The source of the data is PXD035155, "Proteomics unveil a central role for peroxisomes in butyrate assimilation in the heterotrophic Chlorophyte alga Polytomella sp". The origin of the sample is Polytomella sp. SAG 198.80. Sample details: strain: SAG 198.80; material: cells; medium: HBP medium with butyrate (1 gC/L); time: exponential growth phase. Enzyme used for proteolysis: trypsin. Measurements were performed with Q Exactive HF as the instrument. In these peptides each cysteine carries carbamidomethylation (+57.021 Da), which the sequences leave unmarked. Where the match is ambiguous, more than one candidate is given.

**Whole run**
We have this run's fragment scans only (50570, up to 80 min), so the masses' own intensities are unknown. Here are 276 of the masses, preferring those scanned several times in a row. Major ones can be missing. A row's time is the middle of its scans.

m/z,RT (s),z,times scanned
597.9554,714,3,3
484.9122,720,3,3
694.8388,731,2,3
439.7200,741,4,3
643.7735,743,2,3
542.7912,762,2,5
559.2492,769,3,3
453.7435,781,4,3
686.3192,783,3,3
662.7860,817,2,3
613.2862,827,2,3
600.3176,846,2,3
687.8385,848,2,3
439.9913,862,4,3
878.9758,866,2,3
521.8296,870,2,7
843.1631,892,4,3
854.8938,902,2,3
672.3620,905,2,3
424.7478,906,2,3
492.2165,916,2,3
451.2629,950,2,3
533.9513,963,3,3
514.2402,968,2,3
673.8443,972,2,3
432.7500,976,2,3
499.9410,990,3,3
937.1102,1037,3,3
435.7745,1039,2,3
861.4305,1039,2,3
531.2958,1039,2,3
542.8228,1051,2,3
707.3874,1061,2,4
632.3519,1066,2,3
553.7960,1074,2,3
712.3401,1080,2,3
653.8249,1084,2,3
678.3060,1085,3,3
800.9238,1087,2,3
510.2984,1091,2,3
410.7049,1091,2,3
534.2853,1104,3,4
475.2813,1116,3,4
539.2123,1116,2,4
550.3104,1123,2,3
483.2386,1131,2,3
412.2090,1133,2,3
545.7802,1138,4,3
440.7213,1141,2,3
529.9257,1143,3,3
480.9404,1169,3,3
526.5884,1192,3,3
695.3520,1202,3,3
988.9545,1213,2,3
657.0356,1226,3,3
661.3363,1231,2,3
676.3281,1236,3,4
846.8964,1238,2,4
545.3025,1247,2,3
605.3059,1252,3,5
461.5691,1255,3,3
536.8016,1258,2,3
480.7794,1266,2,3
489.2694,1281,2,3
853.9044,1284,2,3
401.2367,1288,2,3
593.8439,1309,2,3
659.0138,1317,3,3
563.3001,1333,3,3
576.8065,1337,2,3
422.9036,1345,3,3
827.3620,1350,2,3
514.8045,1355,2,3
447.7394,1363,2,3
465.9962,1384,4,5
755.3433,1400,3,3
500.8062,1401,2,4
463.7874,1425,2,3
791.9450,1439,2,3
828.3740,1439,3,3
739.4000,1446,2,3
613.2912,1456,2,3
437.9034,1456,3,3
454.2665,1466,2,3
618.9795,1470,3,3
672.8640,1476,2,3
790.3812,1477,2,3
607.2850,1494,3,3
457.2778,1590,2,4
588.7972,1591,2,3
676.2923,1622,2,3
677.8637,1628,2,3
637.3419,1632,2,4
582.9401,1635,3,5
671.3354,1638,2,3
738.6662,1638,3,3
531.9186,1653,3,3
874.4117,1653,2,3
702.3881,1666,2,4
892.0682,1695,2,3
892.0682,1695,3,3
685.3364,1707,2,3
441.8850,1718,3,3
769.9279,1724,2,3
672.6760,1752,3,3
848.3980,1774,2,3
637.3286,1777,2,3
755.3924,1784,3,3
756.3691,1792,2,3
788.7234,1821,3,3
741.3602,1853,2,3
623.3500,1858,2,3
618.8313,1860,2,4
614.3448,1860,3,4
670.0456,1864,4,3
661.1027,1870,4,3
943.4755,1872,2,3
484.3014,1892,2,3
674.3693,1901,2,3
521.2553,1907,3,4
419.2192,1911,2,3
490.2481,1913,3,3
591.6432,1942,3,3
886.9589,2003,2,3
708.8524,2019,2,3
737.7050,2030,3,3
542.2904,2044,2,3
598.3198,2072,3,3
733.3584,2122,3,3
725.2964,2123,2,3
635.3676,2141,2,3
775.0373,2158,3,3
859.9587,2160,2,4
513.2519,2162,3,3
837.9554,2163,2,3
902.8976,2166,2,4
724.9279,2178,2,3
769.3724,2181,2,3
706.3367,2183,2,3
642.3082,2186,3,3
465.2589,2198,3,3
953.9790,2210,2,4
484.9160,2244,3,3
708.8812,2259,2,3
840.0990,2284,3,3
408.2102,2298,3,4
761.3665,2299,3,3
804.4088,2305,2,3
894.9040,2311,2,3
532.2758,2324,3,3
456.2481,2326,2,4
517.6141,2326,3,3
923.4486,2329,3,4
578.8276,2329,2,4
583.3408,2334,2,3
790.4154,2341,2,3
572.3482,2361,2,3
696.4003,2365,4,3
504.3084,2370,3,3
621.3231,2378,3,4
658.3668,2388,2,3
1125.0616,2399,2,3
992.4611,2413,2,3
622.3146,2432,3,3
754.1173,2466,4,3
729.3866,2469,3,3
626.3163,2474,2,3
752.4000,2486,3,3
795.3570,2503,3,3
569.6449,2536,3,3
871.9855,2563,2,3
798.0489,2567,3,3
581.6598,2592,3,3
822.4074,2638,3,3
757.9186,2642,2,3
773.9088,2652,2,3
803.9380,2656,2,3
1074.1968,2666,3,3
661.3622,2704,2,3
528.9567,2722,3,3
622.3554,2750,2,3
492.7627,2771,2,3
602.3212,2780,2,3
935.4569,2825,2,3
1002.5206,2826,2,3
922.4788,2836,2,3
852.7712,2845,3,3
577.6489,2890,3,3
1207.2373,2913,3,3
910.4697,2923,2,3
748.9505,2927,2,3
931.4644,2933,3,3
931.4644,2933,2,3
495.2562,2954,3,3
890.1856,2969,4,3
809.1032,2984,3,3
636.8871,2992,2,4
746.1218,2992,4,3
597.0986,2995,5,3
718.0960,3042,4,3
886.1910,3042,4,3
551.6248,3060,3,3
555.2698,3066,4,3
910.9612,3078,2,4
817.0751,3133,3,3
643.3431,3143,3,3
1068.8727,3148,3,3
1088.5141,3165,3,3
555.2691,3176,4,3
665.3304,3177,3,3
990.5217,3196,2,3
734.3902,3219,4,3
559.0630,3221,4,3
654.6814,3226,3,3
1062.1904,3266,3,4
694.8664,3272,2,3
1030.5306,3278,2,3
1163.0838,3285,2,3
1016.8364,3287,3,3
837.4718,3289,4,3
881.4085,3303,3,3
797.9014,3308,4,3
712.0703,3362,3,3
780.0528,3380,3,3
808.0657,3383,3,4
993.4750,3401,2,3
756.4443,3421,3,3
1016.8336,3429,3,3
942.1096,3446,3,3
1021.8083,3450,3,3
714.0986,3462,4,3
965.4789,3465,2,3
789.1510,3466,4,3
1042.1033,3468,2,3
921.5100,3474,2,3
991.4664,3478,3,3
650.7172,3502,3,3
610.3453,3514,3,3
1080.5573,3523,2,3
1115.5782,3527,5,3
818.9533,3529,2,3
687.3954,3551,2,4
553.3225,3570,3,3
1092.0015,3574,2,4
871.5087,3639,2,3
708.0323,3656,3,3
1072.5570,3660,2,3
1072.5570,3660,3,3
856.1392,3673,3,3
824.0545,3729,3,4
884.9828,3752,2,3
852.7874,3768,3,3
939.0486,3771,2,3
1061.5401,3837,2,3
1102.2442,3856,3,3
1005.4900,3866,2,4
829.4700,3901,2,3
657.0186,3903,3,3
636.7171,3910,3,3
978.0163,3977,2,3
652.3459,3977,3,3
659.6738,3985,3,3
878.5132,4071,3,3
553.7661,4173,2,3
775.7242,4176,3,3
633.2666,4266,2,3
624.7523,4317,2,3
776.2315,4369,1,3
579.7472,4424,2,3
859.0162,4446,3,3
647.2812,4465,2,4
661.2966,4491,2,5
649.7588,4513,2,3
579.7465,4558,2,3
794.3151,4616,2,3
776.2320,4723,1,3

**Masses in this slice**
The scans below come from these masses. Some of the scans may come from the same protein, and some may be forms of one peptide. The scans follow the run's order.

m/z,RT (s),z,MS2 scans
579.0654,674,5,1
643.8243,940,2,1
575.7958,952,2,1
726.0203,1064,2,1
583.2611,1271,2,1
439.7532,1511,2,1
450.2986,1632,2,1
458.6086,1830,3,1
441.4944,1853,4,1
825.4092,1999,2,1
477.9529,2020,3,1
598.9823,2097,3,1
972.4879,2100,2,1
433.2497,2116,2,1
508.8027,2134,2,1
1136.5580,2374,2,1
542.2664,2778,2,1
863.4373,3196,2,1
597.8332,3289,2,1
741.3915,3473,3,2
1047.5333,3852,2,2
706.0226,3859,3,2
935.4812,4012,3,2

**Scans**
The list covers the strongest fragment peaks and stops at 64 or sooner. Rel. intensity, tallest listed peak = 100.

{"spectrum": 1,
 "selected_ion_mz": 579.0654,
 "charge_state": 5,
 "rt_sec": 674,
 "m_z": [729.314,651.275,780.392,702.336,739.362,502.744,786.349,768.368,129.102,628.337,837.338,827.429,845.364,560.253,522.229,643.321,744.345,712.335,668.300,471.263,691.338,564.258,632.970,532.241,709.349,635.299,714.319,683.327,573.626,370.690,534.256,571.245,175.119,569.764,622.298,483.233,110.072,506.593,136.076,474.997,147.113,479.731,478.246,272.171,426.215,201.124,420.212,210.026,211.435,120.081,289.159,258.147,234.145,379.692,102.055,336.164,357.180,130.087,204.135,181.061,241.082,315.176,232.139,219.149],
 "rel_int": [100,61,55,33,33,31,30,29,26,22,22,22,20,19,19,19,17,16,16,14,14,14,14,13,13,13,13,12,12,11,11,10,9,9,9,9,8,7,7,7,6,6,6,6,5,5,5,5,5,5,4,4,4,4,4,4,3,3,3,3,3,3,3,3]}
Labelled peaks:
mz,ion
175.119,y(1) +R
232.139,y(2) +G
289.159,y(3) +G
628.337,y(6) +PLE
827.429,y(15)++
522.229,b(4)
651.275,b(5) +E
837.338,b(7) +AD
712.335,y(13)-NH3++
102.055,E immonium
110.072,H immonium
136.076,Y immonium
First choice: SRYDEADNGTEVNSHHLHNSPLEGGR
Estimated confidence: 90%
Source protein: P-type Ca(2+) transporter (PPAR00522_LOCUS7380, A0A7S0UWQ2, Polytomella parva)

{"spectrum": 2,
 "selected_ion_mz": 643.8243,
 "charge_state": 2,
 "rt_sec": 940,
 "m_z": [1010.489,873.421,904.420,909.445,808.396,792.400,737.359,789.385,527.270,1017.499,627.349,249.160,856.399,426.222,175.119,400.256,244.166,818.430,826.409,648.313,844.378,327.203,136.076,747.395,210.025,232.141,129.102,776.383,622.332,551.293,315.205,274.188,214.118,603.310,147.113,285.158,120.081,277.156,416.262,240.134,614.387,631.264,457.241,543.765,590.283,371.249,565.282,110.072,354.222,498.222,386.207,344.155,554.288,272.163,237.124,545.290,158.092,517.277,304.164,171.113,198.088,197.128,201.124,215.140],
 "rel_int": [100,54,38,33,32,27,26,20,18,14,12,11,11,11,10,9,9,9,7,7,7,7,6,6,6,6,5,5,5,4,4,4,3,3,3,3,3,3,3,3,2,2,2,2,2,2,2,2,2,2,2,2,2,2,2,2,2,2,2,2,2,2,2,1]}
Labelled peaks:
mz,ion
175.119,y(1) +R
274.188,y(2) +V
737.359,y(6)
808.396,y(7) +A
909.445,y(8) +T
1010.489,y(9) +T
277.156,b(2) +YI
158.092,y(1)-NH3
386.207,y(3)-NH3
249.160,a(2)
344.155,internal TAGN
136.076,Y immonium
First choice: YITTAGNYEVR
Estimated confidence: 99%
Source protein: MHD domain-containing protein (PPAR00522_LOCUS14685, A0A7S0V4I6, Polytomella parva)

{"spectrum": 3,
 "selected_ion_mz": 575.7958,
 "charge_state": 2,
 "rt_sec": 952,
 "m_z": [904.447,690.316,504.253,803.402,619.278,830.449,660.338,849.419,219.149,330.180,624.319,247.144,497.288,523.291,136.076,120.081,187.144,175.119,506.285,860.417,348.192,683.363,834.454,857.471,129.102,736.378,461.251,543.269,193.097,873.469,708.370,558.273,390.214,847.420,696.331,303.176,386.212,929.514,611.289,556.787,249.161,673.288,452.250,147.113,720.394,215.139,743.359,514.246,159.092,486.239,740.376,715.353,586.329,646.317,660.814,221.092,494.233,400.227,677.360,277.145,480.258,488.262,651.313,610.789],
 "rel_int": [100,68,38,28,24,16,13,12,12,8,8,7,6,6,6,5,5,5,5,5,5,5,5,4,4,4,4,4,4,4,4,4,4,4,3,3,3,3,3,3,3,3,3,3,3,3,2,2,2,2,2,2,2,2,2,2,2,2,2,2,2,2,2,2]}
Labelled peaks:
mz,ion
175.119,y(1) +R
390.214,y(4) +AGS
504.253,y(6) +GG
619.278,y(7) +D
690.316,y(8) +A
803.402,y(9) +I
904.447,y(10) +T
247.144,b(2) +FV
348.192,b(3) +T
486.239,y(6)-H2O
673.288,y(8)-NH3
330.180,b(3)-H2O
219.149,a(2)
187.144,internal TI-CO
215.139,internal TI
120.081,F immonium
First choice: FVTIADGGAGSR
Estimated confidence: 99%
Source protein: P-type Ca(2+) transporter (PPAR00522_LOCUS7380, A0A7S0UWQ2, Polytomella parva)

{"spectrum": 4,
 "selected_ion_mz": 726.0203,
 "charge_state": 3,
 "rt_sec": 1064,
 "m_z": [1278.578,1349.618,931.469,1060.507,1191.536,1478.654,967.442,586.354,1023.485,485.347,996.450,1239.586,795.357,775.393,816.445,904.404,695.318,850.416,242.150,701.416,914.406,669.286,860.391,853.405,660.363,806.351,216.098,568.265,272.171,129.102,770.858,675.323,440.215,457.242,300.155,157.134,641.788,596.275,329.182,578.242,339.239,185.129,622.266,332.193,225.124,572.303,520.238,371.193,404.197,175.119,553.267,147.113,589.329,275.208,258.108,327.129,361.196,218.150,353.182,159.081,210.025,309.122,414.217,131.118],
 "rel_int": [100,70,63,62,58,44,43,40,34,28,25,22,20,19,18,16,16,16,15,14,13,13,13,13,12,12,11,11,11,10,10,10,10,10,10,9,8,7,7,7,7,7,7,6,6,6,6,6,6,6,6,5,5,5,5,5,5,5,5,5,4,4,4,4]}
Labelled peaks:
mz,ion
147.113,y(1) +K
275.208,y(2) +K
485.347,y(4) +PL
701.416,y(6) +DT
816.445,y(7) +D
931.469,y(8) +D
1060.507,y(9) +E
1191.536,y(10) +M
596.275,y(10)++
1278.578,y(11) +S
1349.618,y(12) +A
675.323,y(12)++
1478.654,y(13) +E
242.150,b(2) +IQ
329.182,b(3) +S
457.242,b(4) +Q
129.102,y(1)-H2O
795.357,y(14)-NH3++
1023.485,y(18)-NH3++
225.124,b(2)-NH3
440.215,b(4)-NH3
216.098,internal QS
258.108,internal QE
339.239,internal PLK
353.182,internal LQE-H2O
371.193,internal LQE
First choice: IQSQLQEASMEDDDTPLKK
Estimated confidence: 99%
Source protein: P-type Ca(2+) transporter (PPAR00522_LOCUS7380, A0A7S0UWQ2, Polytomella parva)

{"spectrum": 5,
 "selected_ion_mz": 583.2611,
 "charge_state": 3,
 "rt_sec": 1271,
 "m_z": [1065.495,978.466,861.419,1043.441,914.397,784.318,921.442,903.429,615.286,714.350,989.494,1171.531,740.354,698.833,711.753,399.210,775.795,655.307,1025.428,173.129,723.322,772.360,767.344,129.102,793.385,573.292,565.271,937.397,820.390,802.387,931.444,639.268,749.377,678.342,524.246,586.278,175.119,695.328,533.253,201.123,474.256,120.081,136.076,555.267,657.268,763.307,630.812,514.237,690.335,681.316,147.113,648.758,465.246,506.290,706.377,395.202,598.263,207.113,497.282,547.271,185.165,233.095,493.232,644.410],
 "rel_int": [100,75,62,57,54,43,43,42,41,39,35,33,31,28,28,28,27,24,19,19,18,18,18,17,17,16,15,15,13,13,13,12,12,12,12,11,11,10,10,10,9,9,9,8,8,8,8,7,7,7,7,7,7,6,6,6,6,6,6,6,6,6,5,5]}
Labelled peaks:
mz,ion
175.119,y(1) +R
395.202,y(3) +YG
524.246,y(4) +E
639.268,y(5) +D
767.344,y(6) +Q
914.397,y(7) +F
1043.441,y(8) +E
1171.531,y(9) +K
586.278,y(9)++
1025.428,y(8)-H2O
233.095,a(2)
120.081,F immonium
136.076,Y immonium
First choice: MESDIKEFQDEYGR at M+1
Estimated confidence: 99%
Source protein: Uncharacterized protein (PPAR00522_LOCUS6837, A0A7S0UWH9, Polytomella parva)

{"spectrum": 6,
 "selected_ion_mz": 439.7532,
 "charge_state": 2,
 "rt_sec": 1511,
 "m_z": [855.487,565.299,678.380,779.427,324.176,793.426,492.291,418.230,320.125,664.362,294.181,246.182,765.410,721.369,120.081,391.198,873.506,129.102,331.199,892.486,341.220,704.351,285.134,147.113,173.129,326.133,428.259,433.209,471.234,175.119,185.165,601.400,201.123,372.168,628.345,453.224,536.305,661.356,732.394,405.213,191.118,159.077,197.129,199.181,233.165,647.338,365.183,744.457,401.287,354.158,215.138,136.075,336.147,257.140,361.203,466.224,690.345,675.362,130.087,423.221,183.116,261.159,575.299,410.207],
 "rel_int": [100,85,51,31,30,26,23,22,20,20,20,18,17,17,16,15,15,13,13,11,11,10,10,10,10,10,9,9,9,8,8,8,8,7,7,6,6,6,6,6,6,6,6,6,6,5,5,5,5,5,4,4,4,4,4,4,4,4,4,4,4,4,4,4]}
Labelled peaks:
mz,ion
147.113,y(1) +K
246.182,y(2) +V
418.230,y(4) +GD
565.299,y(5) +F
678.380,y(6) +I
779.427,y(7) +T
201.123,b(2) +VT
732.394,b(7)
129.102,y(1)-H2O
130.087,y(1)-NH3
661.356,y(6)-NH3
183.116,b(2)-H2O
173.129,a(2)
320.125,internal FGD
433.209,internal IFGD
120.081,F immonium
First choice: VTIFGDVK
Estimated confidence: 99%
Source protein: CREG-like beta-barrel domain-containing protein (PPAR00522_LOCUS5448, A0A7S0YCM5, Polytomella parva)

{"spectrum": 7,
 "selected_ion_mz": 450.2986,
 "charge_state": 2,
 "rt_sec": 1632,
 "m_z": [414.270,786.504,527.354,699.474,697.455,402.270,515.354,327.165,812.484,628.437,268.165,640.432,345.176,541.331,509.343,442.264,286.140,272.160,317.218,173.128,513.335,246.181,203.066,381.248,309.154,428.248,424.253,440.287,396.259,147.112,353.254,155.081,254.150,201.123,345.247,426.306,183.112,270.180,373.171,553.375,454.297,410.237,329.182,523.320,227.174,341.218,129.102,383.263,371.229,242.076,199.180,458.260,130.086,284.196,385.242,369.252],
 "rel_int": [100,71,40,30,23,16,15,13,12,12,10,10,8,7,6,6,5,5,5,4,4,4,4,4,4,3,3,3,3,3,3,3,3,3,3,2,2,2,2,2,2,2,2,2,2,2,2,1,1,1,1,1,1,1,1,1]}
Labelled peaks:
mz,ion
147.112,y(1) +K
246.181,y(2) +V
345.247,y(3) +V
402.270,y(4) +G
515.354,y(5) +I
628.437,y(6) +L
699.474,y(7) +A
786.504,y(8) +S
201.123,b(2) +IS
272.160,b(3) +A
385.242,b(4) +L
129.102,y(1)-H2O
130.086,y(1)-NH3
183.112,b(2)-H2O
254.150,b(3)-H2O
173.128,a(2)
270.180,internal IGV
284.196,internal LIG
383.263,internal LIGV
First choice: ISALIGVVK
Estimated confidence: 99%
Source protein: Adenylosuccinate synthetase (PPAR00522_LOCUS1097, A0A7S0UPU2, Polytomella parva)

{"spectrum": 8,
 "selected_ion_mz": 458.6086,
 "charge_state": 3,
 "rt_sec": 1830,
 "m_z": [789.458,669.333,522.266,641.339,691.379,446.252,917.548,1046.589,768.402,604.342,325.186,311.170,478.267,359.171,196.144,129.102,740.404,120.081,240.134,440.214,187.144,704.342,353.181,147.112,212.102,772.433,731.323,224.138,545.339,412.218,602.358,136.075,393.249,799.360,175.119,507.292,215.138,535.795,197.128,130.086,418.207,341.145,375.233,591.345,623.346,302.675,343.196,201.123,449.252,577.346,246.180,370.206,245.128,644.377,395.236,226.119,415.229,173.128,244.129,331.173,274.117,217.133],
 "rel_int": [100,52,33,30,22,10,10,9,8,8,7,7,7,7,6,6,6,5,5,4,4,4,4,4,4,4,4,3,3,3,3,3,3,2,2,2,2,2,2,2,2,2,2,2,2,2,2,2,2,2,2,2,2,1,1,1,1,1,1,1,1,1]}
Labelled peaks:
mz,ion
175.119,y(1) +R
375.233,y(3) +SL
545.339,y(5) +VA
789.458,y(7) +PF
395.236,y(7)++
917.548,y(8) +K
1046.589,y(9) +E
215.138,b(2) +LT
772.433,y(7)-NH3
197.128,b(2)-H2O
591.345,b(11)-H2O++
187.144,a(2)
415.229,internal PFVA
120.081,F immonium
First choice: LTLEKPFVASLR
Estimated confidence: 99%
Source protein: MHD domain-containing protein (PPAR00522_LOCUS5628, A0A7S0UU64, Polytomella parva)

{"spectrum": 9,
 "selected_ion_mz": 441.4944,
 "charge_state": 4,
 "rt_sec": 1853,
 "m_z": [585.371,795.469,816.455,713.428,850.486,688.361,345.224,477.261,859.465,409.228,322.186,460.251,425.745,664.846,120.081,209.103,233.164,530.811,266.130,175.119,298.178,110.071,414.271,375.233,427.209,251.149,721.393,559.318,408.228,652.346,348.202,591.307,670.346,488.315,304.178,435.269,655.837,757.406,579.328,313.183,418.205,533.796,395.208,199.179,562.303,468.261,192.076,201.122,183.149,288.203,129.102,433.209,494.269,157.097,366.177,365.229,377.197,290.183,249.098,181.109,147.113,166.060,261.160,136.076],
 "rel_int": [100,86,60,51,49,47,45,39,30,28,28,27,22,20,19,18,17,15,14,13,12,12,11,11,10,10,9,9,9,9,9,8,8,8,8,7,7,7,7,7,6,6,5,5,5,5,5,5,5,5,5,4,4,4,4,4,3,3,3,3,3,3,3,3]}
Labelled peaks:
mz,ion
175.119,y(1) +R
288.203,y(2) +L
345.224,y(3) +G
460.251,y(4) +D
559.318,y(5) +V
688.361,y(6) +E
816.455,y(7) +K
477.261,y(8)++ +H
664.846,y(11)++ +FDL
721.393,y(12)++ +L
209.103,b(2) +AH
322.186,b(3) +L
435.269,b(4) +L
670.346,y(6)-H2O
304.178,b(3)-H2O
181.109,a(2)
251.149,internal HL
366.177,internal DLH
494.269,internal DLHK
110.071,H immonium
120.081,F immonium
First choice: AHLLFDLHKEVDGLR
Estimated confidence: 99%
Source protein: Adenylosuccinate synthetase (PPAR00522_LOCUS1097, A0A7S0UPU2, Polytomella parva)
Looks chimeric with: LFPLHQPLLSR [z=3] - b(2) 261.160, y(3) 375.233, y(4) 488.315, y(5) 585.371, y(6) 713.428, y(7) 850.486

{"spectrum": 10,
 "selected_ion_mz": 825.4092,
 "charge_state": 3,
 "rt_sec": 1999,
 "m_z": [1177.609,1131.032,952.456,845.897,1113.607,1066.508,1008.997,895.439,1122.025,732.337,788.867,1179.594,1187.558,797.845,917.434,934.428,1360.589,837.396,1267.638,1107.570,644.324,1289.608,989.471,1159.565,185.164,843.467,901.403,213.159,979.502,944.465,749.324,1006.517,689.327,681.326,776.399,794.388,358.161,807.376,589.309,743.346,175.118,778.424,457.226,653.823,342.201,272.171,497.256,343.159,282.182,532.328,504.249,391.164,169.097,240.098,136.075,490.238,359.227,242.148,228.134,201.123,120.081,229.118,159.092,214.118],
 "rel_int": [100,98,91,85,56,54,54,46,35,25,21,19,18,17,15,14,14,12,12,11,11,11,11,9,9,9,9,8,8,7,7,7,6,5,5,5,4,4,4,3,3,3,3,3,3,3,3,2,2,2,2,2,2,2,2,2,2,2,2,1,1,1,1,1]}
Labelled peaks:
mz,ion
175.118,y(1) +R
917.434,y(7)
1289.608,y(11)
732.337,y(13)++ +SS
788.867,y(14)++ +L
845.897,y(15)++ +N
895.439,y(16)++ +V
952.456,y(17)++ +N
1008.997,y(18)++ +L
1066.508,y(19)++ +D
1131.032,y(20)++ +E
1187.558,y(21)++ +L
213.159,b(2) +VL
342.201,b(3) +E
457.226,b(4) +D
837.396,y(15)-NH3++
1122.025,y(20)-H2O++
185.164,a(2)
201.123,internal LS
214.118,internal NV
228.134,internal LN
229.118,internal DL
343.159,internal DLN
358.161,internal LED
First choice: VLEDLNVNLSSGLSDEEAEQRR at M+1
Estimated confidence: 99%
Source protein: P-type Ca(2+) transporter (PPAR00522_LOCUS7380, A0A7S0UWQ2, Polytomella parva)

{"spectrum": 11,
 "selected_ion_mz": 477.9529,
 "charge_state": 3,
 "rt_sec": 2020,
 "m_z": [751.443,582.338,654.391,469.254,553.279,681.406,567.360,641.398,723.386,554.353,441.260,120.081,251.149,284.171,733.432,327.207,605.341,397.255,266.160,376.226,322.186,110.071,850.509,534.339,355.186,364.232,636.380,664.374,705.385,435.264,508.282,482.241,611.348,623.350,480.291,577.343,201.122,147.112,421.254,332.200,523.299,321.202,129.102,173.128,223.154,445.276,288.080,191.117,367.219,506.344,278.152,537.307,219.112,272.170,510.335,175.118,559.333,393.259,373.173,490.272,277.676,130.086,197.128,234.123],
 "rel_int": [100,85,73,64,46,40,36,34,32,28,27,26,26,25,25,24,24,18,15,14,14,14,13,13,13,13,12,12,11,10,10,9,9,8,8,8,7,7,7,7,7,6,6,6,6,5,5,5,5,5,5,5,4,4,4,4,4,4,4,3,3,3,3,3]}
Labelled peaks:
mz,ion
147.112,y(1) +K
284.171,y(2) +H
397.255,y(3) +L
510.335,y(4) +I
567.360,y(5) +G
654.391,y(6) +S
751.443,y(7) +P
376.226,y(7)++
850.509,y(8) +V
219.112,b(2) +FA
332.200,b(3) +L
469.254,b(4) +H
582.338,b(5) +L
681.406,b(6) +V
129.102,y(1)-H2O
130.086,y(1)-NH3
266.160,y(2)-H2O
636.380,y(6)-H2O
733.432,y(7)-H2O
367.219,y(7)-H2O++
191.117,a(2)
441.260,a(4)
197.128,internal VP
223.154,internal LH-CO
251.149,internal LH
322.186,internal ALH
364.232,internal LHL
421.254,internal GILH
605.341,internal PSGILH
110.071,H immonium
120.081,F immonium
First choice: FALHLVPSGILHK
Estimated confidence: 99%
Source protein: Adenylosuccinate synthetase (PPAR00522_LOCUS1097, A0A7S0UPU2, Polytomella parva)

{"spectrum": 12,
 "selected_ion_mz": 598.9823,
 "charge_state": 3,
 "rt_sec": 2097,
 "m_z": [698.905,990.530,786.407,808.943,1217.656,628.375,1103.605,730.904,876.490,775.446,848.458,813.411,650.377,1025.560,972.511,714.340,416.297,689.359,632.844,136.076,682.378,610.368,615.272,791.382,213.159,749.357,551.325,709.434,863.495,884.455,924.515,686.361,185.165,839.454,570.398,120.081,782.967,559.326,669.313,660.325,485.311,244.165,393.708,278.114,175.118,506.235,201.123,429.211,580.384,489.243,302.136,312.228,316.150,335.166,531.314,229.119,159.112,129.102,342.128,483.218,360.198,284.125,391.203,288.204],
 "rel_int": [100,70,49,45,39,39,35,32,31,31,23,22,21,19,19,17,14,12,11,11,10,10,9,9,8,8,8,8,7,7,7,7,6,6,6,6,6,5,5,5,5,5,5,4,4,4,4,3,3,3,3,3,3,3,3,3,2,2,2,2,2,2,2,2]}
Labelled peaks:
mz,ion
175.118,y(1) +R
288.204,y(2) +L
416.297,y(3) +K
628.375,y(5) +PD
775.446,y(6) +F
876.490,y(7) +T
990.530,y(8) +N
1103.605,y(9) +L
1217.656,y(10) +N
302.136,b(3) +VSD
610.368,y(5)-H2O
972.511,y(8)-H2O
284.125,b(3)-H2O
159.112,a(2)
316.150,internal SDL
120.081,F immonium
136.076,Y immonium
First choice: VSDLYNLNTFPDKLR
Estimated confidence: 99%
Source protein: Adenylosuccinate synthetase (PPAR00522_LOCUS1097, A0A7S0UPU2, Polytomella parva)

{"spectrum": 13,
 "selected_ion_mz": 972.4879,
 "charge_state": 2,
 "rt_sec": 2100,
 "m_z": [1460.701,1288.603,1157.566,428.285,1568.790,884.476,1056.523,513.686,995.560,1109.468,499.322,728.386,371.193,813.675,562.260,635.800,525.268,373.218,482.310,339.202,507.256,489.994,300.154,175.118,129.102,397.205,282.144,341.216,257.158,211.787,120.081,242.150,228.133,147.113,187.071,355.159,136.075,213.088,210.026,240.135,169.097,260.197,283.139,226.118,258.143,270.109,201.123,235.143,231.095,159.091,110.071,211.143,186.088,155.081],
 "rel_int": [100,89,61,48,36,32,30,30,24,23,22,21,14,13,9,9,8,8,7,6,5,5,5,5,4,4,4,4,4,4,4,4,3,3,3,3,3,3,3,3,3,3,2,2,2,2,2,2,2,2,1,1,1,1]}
Labelled peaks:
mz,ion
147.113,y(1) +K
260.197,y(2) +L
428.285,y(4) +PA
499.322,y(5) +A
728.386,y(7) +ND
884.476,y(9) +GV
1056.523,y(11) +GD
1157.566,y(12) +T
1288.603,y(13) +M
1460.701,y(15) +TA
242.150,b(3) +ALG
371.193,b(4) +E
129.102,y(1)-H2O
635.800,y(13)-H2O++
169.097,internal AP
187.071,internal GE
240.135,internal APA
282.144,internal LGE-H2O
300.154,internal LGE
355.159,internal DAPA
First choice: ALGEITAMTGDGVNDAPALK
Estimated confidence: 99%
Source protein: P-type Ca(2+) transporter (PPAR00522_LOCUS7380, A0A7S0UWQ2, Polytomella parva)

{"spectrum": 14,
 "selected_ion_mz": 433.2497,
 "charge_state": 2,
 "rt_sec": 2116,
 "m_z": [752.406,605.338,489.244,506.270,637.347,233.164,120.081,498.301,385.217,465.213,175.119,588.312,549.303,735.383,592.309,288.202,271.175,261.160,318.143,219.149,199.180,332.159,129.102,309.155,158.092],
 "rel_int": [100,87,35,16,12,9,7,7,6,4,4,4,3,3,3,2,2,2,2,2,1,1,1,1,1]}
Labelled peaks:
mz,ion
175.119,y(1) +R
605.338,y(5)
752.406,y(6) +F
261.160,b(2) +LF
592.309,b(5) +IAM[Oxidation]
158.092,y(1)-NH3
588.312,y(5)-NH3
735.383,y(6)-NH3
233.164,a(2)
318.143,internal AM[Oxidation]V
332.159,internal IAM[Oxidation]
120.081,F immonium
First choice: LFIAM[Oxidation]VR
Estimated confidence: 65%
Source protein: Uncharacterized protein (PPAR00522_LOCUS11157, A0A7S0YGA3, Polytomella parva), if the peptide is right

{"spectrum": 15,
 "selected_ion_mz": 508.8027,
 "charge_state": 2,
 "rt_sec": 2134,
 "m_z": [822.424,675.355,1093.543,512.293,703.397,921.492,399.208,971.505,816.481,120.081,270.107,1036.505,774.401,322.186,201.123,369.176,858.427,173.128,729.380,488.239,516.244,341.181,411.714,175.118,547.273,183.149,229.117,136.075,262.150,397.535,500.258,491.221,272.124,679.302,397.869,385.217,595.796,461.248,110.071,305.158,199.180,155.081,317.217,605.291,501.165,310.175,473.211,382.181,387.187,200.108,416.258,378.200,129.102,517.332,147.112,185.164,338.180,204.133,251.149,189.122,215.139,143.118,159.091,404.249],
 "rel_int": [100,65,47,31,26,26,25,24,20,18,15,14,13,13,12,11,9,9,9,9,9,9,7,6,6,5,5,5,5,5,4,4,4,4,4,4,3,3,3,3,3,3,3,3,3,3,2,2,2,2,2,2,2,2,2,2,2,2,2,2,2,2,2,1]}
Labelled peaks:
mz,ion
147.112,y(1) +K
204.133,y(2) +G
317.217,y(3) +L
517.332,y(5) +SL
703.397,y(7) +DA
816.481,y(8) +I
201.123,b(2) +SL
129.102,y(1)-H2O
173.128,a(2)
First choice: SLIDASLLGK
Estimated confidence: 90%
Source protein: Uncharacterized protein (PPAR00522_LOCUS19073, A0A7S0VI16, Polytomella parva)

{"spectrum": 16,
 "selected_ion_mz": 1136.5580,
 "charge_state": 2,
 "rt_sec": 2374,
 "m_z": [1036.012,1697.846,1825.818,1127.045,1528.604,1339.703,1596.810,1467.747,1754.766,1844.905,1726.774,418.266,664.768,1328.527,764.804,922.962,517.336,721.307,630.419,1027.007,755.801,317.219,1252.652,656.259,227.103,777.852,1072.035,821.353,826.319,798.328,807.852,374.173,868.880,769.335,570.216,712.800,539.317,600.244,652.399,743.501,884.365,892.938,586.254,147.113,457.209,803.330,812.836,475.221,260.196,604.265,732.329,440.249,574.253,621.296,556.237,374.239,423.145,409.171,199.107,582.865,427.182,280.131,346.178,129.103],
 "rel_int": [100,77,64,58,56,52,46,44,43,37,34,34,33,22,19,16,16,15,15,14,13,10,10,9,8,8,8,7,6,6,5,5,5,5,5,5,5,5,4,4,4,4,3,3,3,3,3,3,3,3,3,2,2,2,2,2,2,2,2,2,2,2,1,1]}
Labelled peaks: no assignments
First choice: not identified

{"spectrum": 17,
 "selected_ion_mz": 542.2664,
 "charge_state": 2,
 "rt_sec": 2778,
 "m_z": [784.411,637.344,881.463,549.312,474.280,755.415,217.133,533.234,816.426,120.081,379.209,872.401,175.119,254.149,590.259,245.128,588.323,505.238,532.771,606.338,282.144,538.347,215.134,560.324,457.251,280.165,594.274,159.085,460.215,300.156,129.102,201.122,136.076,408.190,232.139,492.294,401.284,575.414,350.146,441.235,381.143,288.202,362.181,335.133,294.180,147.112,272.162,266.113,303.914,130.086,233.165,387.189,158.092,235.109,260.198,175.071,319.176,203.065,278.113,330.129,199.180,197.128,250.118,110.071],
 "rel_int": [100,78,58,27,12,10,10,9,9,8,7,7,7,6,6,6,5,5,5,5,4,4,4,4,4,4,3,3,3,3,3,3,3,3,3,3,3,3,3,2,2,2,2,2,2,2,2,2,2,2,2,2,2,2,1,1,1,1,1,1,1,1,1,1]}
Labelled peaks:
mz,ion
175.119,y(1) +R
288.202,y(2) +L
474.280,y(3) +W
637.344,y(4) +Y
319.176,y(4)++
784.411,y(5) +F
881.463,y(6) +P
441.235,y(6)++
203.065,b(2) +SD
158.092,y(1)-NH3
457.251,y(3)-NH3
175.071,a(2)
217.133,internal PF-CO
245.128,internal PF
350.146,internal YW
408.190,internal PFY
120.081,F immonium
136.076,Y immonium
First choice: SDPFYWLR
Estimated confidence: 99%
Source protein: Peptidase S9A N-terminal domain-containing protein (PPAR00522_LOCUS14748, A0A7S0VCT8, Polytomella parva)

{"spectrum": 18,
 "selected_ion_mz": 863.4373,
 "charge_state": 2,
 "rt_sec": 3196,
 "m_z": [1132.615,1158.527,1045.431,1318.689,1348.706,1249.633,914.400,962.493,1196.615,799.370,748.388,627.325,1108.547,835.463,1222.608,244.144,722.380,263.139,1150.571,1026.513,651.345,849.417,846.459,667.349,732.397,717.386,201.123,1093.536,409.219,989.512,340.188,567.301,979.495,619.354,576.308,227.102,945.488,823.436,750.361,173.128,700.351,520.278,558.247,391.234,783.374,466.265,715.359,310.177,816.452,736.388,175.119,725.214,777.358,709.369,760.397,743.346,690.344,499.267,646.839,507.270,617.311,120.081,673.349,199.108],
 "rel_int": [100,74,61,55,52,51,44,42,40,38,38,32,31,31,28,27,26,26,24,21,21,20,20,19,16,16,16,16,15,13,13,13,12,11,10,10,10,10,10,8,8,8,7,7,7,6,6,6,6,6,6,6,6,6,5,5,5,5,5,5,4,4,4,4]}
Labelled peaks:
mz,ion
175.119,y(1) +R
576.308,y(5)
732.397,y(7) +GV
1026.513,y(9) +FM[Oxidation]
1196.615,y(11) +GL
846.459,b(8)
1132.615,y(11)-CH4SO
1318.689,y(12)-CH4SO
120.081,F immonium
First choice: TAAVWGLFM[Oxidation]GVSSNLR at M+1
Estimated confidence: 40%
Source protein: Uncharacterized protein (PPAR00522_LOCUS12754, A0A6U0W3C2, Polytomella parva), if the peptide is right

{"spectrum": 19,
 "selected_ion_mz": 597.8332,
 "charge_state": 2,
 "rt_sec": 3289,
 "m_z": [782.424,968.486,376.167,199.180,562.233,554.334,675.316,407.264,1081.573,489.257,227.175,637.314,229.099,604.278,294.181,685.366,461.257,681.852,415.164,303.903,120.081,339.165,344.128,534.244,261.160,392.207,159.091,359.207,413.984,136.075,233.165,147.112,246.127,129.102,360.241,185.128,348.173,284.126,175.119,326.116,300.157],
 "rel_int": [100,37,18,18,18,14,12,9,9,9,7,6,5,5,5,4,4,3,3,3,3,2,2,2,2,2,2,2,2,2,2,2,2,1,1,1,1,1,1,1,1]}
Labelled peaks:
mz,ion
147.112,y(1) +K
294.181,y(2) +F
407.264,y(3) +L
554.334,y(4) +F
685.366,y(5) +M
782.424,y(6) +P
968.486,y(8) +AD
1081.573,y(9) +L
227.175,b(2) +IL
129.102,y(1)-H2O
199.180,a(2)
185.128,internal LA
229.099,internal PM
233.165,internal FL-CO
261.160,internal FL
300.157,internal LAD
344.128,internal DPM
376.167,internal PMF
415.164,internal ADPM
120.081,F immonium
First choice: ILADPMFLFK
Estimated confidence: 99%
Source protein: Uncharacterized protein (PPAR00522_LOCUS12754, A0A6U0W3C2, Polytomella parva)

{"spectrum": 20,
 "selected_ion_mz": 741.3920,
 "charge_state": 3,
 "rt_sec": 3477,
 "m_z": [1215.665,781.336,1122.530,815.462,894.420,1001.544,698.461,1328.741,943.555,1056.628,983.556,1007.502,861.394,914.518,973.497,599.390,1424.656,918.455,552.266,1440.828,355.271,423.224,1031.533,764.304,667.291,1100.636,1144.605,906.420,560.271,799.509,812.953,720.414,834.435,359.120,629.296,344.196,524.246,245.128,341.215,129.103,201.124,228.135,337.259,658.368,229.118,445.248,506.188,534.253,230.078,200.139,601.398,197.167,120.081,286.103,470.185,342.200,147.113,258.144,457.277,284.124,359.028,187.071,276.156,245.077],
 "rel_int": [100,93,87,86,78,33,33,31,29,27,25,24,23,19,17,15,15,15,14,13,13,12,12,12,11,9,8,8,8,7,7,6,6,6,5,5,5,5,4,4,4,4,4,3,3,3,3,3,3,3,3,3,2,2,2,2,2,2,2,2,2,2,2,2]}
Labelled peaks:
mz,ion
147.113,y(1) +K
276.156,y(2) +E
423.224,y(3) +F
552.266,y(4) +E
667.291,y(5) +D
781.336,y(6) +N
894.420,y(7) +I
1007.502,y(8) +L
1122.530,y(9) +D
355.271,b(3) +KLL
599.390,b(5) +PF
698.461,b(6) +V
799.509,b(7) +T
1100.636,b(10) +DSV
1215.665,b(11) +D
1328.741,b(12) +L
129.103,y(1)-H2O
258.144,y(2)-H2O
534.253,y(4)-H2O
764.304,y(6)-NH3
337.259,b(3)-H2O
341.215,b(6)-NH3++
983.556,b(9)-H2O
200.139,internal IN-CO
201.124,internal VT
228.135,internal IN
229.118,internal DL
230.078,internal ND
245.077,internal DE
245.128,internal PF
342.200,internal DLI
344.196,internal PFV
359.120,internal NDE
445.248,internal PFVT
457.277,internal LPFV
506.188,internal NDEF
560.271,internal PFVTD
120.081,F immonium
First choice: KLLPFVTDSVDLINDEFEK
Estimated confidence: 99%
Source protein: Adenylosuccinate synthetase (PPAR00522_LOCUS1097, A0A7S0UPU2, Polytomella parva)

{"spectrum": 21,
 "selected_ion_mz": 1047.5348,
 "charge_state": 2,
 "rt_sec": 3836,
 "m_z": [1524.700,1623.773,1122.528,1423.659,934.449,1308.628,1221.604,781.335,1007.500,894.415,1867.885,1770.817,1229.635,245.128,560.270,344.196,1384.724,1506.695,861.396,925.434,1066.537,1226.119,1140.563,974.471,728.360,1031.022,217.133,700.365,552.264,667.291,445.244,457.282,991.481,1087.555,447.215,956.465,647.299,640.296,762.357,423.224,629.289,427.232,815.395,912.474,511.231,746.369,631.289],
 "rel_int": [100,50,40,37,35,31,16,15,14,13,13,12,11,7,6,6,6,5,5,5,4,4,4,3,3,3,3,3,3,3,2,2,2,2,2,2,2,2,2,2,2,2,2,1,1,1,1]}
Compared with scan 20, the neutral mass is about 128.10 Da lighter. The peaks in common include scan 20's y(3), y(4), y(5), y(6), y(7), y(8) and y(9). Shifted by that mass: scan 20's b(11) to 1087.555 (b(10) here).
Labelled peaks:
mz,ion
423.224,y(3) +FEK
552.264,y(4) +E
667.291,y(5) +D
781.335,y(6) +N
894.415,y(7) +I
1007.500,y(8) +L
1122.528,y(9) +D
1221.604,y(10) +V
1308.628,y(11) +S
1423.659,y(12) +D
1524.700,y(13) +T
1623.773,y(14) +V
1770.817,y(15) +F
1867.885,y(16) +P
934.449,y(16)++
1087.555,b(10)
1506.695,y(13)-H2O
925.434,y(16)-H2O++
217.133,internal PF-CO
245.128,internal PF
344.196,internal PFV
445.244,internal PFVT
457.282,internal LPFV
560.270,internal PFVTD
647.299,internal PFVTDS
First choice: LLPFVTDSVDLINDEFEK
Estimated confidence: 99%
Source protein: Adenylosuccinate synthetase (PPAR00522_LOCUS1097, A0A7S0UPU2, Polytomella parva)

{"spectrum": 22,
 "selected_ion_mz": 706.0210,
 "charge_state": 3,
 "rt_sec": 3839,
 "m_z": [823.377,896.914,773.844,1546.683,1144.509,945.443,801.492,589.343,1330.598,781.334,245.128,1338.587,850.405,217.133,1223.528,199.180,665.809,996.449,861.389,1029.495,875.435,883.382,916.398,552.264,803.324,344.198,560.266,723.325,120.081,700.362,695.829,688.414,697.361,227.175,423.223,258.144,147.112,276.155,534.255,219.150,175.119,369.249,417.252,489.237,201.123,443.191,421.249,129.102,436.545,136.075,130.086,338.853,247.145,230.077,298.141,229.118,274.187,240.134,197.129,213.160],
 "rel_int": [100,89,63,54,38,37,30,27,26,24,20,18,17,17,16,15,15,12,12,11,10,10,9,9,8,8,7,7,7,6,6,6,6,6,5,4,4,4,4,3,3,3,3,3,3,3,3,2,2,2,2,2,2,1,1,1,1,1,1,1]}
Compared with scan 21, the neutral mass is about 21.99 Da heavier. Shared peaks include that scan's y(3) and y(4). Shifted by that mass, divided by the ion's charge: that scan's y(7) to 916.398, y(9) to 1144.509, y(11) to 1330.598, y(13) to 1546.683, y(16)++ to 945.443.
Labelled peaks:
mz,ion
147.112,y(1) +K
276.155,y(2) +E
423.223,y(3) +F
552.264,y(4) +E
916.398,y(7) +IND[Cation:Na]
1144.509,y(9) +DL
1330.598,y(11) +SV
665.809,y(11)++
723.325,y(12)++ +D
1546.683,y(13) +T
773.844,y(13)++
823.377,y(14)++ +V
896.914,y(15)++ +F
945.443,y(16)++ +P
227.175,b(2) +LL
129.102,y(1)-H2O
130.086,y(1)-NH3
258.144,y(2)-H2O
534.255,y(4)-H2O
199.180,a(2)
201.123,internal VT
217.133,internal PF-CO
219.150,internal FV-CO
229.118,internal DL
245.128,internal PF
247.145,internal FV
344.198,internal PFV
560.266,internal PFVTD
120.081,F immonium
First choice: LLPFVTDSVDLINDEFEK, carrying a sodium ion in place of a proton (+21.982 Da) at an undetermined site
Estimated confidence: 90%
Source protein: Adenylosuccinate synthetase (PPAR00522_LOCUS1097, A0A7S0UPU2, Polytomella parva)

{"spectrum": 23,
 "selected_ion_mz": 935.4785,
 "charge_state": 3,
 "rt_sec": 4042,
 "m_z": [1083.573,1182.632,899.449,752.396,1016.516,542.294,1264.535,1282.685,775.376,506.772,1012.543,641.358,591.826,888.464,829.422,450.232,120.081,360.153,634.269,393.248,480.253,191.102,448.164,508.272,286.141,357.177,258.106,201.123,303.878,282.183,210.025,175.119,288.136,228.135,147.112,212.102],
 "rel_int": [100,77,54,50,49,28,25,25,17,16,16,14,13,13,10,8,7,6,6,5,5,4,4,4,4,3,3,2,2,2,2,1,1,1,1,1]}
Labelled peaks:
mz,ion
191.102,y(2) +TA
899.449,b(8)
450.232,b(8)++
1012.543,b(9) +L
506.772,b(9)++
1083.573,b(10) +A
542.294,b(10)++
1182.632,b(11) +V
591.826,b(11)++
641.358,b(12)++ +V
120.081,b(2)-NH3++
201.123,internal LS
228.135,internal IN
258.106,internal GEA
286.141,internal VGE
357.177,internal VGEA
First choice: RVETINDALAVVGEAVETLSSGSTDVTA
Estimated confidence: 60%
Source protein: CREG-like beta-barrel domain-containing protein (PPAR00522_LOCUS5448, A0A7S0YCM5, Polytomella parva), if the peptide is right

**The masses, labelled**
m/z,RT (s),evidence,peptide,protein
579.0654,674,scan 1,SRYDEADNGTEVNSHHLHNSPLEGGR,P-type Ca(2+) transporter (A0A7S0UWQ2)
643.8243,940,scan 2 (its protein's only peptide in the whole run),YITTAGNYEVR,MHD domain-containing protein (A0A7S0V4I6) (rests on one peptide)
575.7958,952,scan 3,FVTIADGGAGSR,P-type Ca(2+) transporter (A0A7S0UWQ2)
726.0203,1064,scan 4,IQSQLQEASMEDDDTPLKK,P-type Ca(2+) transporter (A0A7S0UWQ2)
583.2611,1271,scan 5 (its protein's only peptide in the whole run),MESDIKEFQDEYGR at M+1,Uncharacterized protein (A0A7S0UWH9) (rests on one peptide)
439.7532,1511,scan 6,VTIFGDVK,CREG-like beta-barrel domain-containing protein (A0A7S0YCM5)
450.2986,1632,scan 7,ISALIGVVK,Adenylosuccinate synthetase (A0A7S0UPU2)
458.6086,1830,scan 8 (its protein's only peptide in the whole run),LTLEKPFVASLR,MHD domain-containing protein (A0A7S0UU64) (rests on one peptide)
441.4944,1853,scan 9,AHLLFDLHKEVDGLR,Adenylosuccinate synthetase (A0A7S0UPU2)
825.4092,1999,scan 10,VLEDLNVNLSSGLSDEEAEQRR at M+1,P-type Ca(2+) transporter (A0A7S0UWQ2)
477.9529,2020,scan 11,FALHLVPSGILHK,Adenylosuccinate synthetase (A0A7S0UPU2)
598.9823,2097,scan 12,VSDLYNLNTFPDKLR,Adenylosuccinate synthetase (A0A7S0UPU2)
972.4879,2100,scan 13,ALGEITAMTGDGVNDAPALK,P-type Ca(2+) transporter (A0A7S0UWQ2)
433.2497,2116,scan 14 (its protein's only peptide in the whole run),LFIAM[Oxidation]VR (uncertain),"Uncharacterized protein (A0A7S0YGA3), if the peptide is right (rests on one peptide)"
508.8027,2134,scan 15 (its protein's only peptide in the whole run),SLIDASLLGK,Uncharacterized protein (A0A7S0VI16) (rests on one peptide)
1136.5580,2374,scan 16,no label,-
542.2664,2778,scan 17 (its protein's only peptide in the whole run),SDPFYWLR,Peptidase S9A N-terminal domain-containing protein (A0A7S0VCT8) (rests on one peptide)
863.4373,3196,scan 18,TAAVWGLFM[Oxidation]GVSSNLR at M+1 (only a guess),"Uncharacterized protein (A0A6U0W3C2), if the peptide is right"
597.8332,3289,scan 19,ILADPMFLFK,Uncharacterized protein (A0A6U0W3C2)
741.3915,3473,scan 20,KLLPFVTDSVDLINDEFEK,Adenylosuccinate synthetase (A0A7S0UPU2)
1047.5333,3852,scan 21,LLPFVTDSVDLINDEFEK,Adenylosuccinate synthetase (A0A7S0UPU2)
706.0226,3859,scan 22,LLPFVTDSVDLINDEFEK + a sodium ion in place of a proton (+21.982 Da) (site open),Adenylosuccinate synthetase (A0A7S0UPU2)
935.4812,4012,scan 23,RVETINDALAVVGEAVETLSSGSTDVTA (uncertain),"CREG-like beta-barrel domain-containing protein (A0A7S0YCM5), if the peptide is right"

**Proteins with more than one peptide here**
- Scans 1, 3, 4, 10 and 13: 5 peptides of P-type Ca(2+) transporter (PPAR00522_LOCUS7380, A0A7S0UWQ2, Polytomella parva). These scans cover residues 17-38, 240-258, 399-410, 493-518 and 857-876 of its 1224 residues.
- Scans 7, 9, 11, 12, 20, 21 and 22: 6 peptides of Adenylosuccinate synthetase (PPAR00522_LOCUS1097, A0A7S0UPU2, Polytomella parva). These scans cover residues 99-111, 152-166, 199-213, 244-262 and 307-315 of its 345 residues.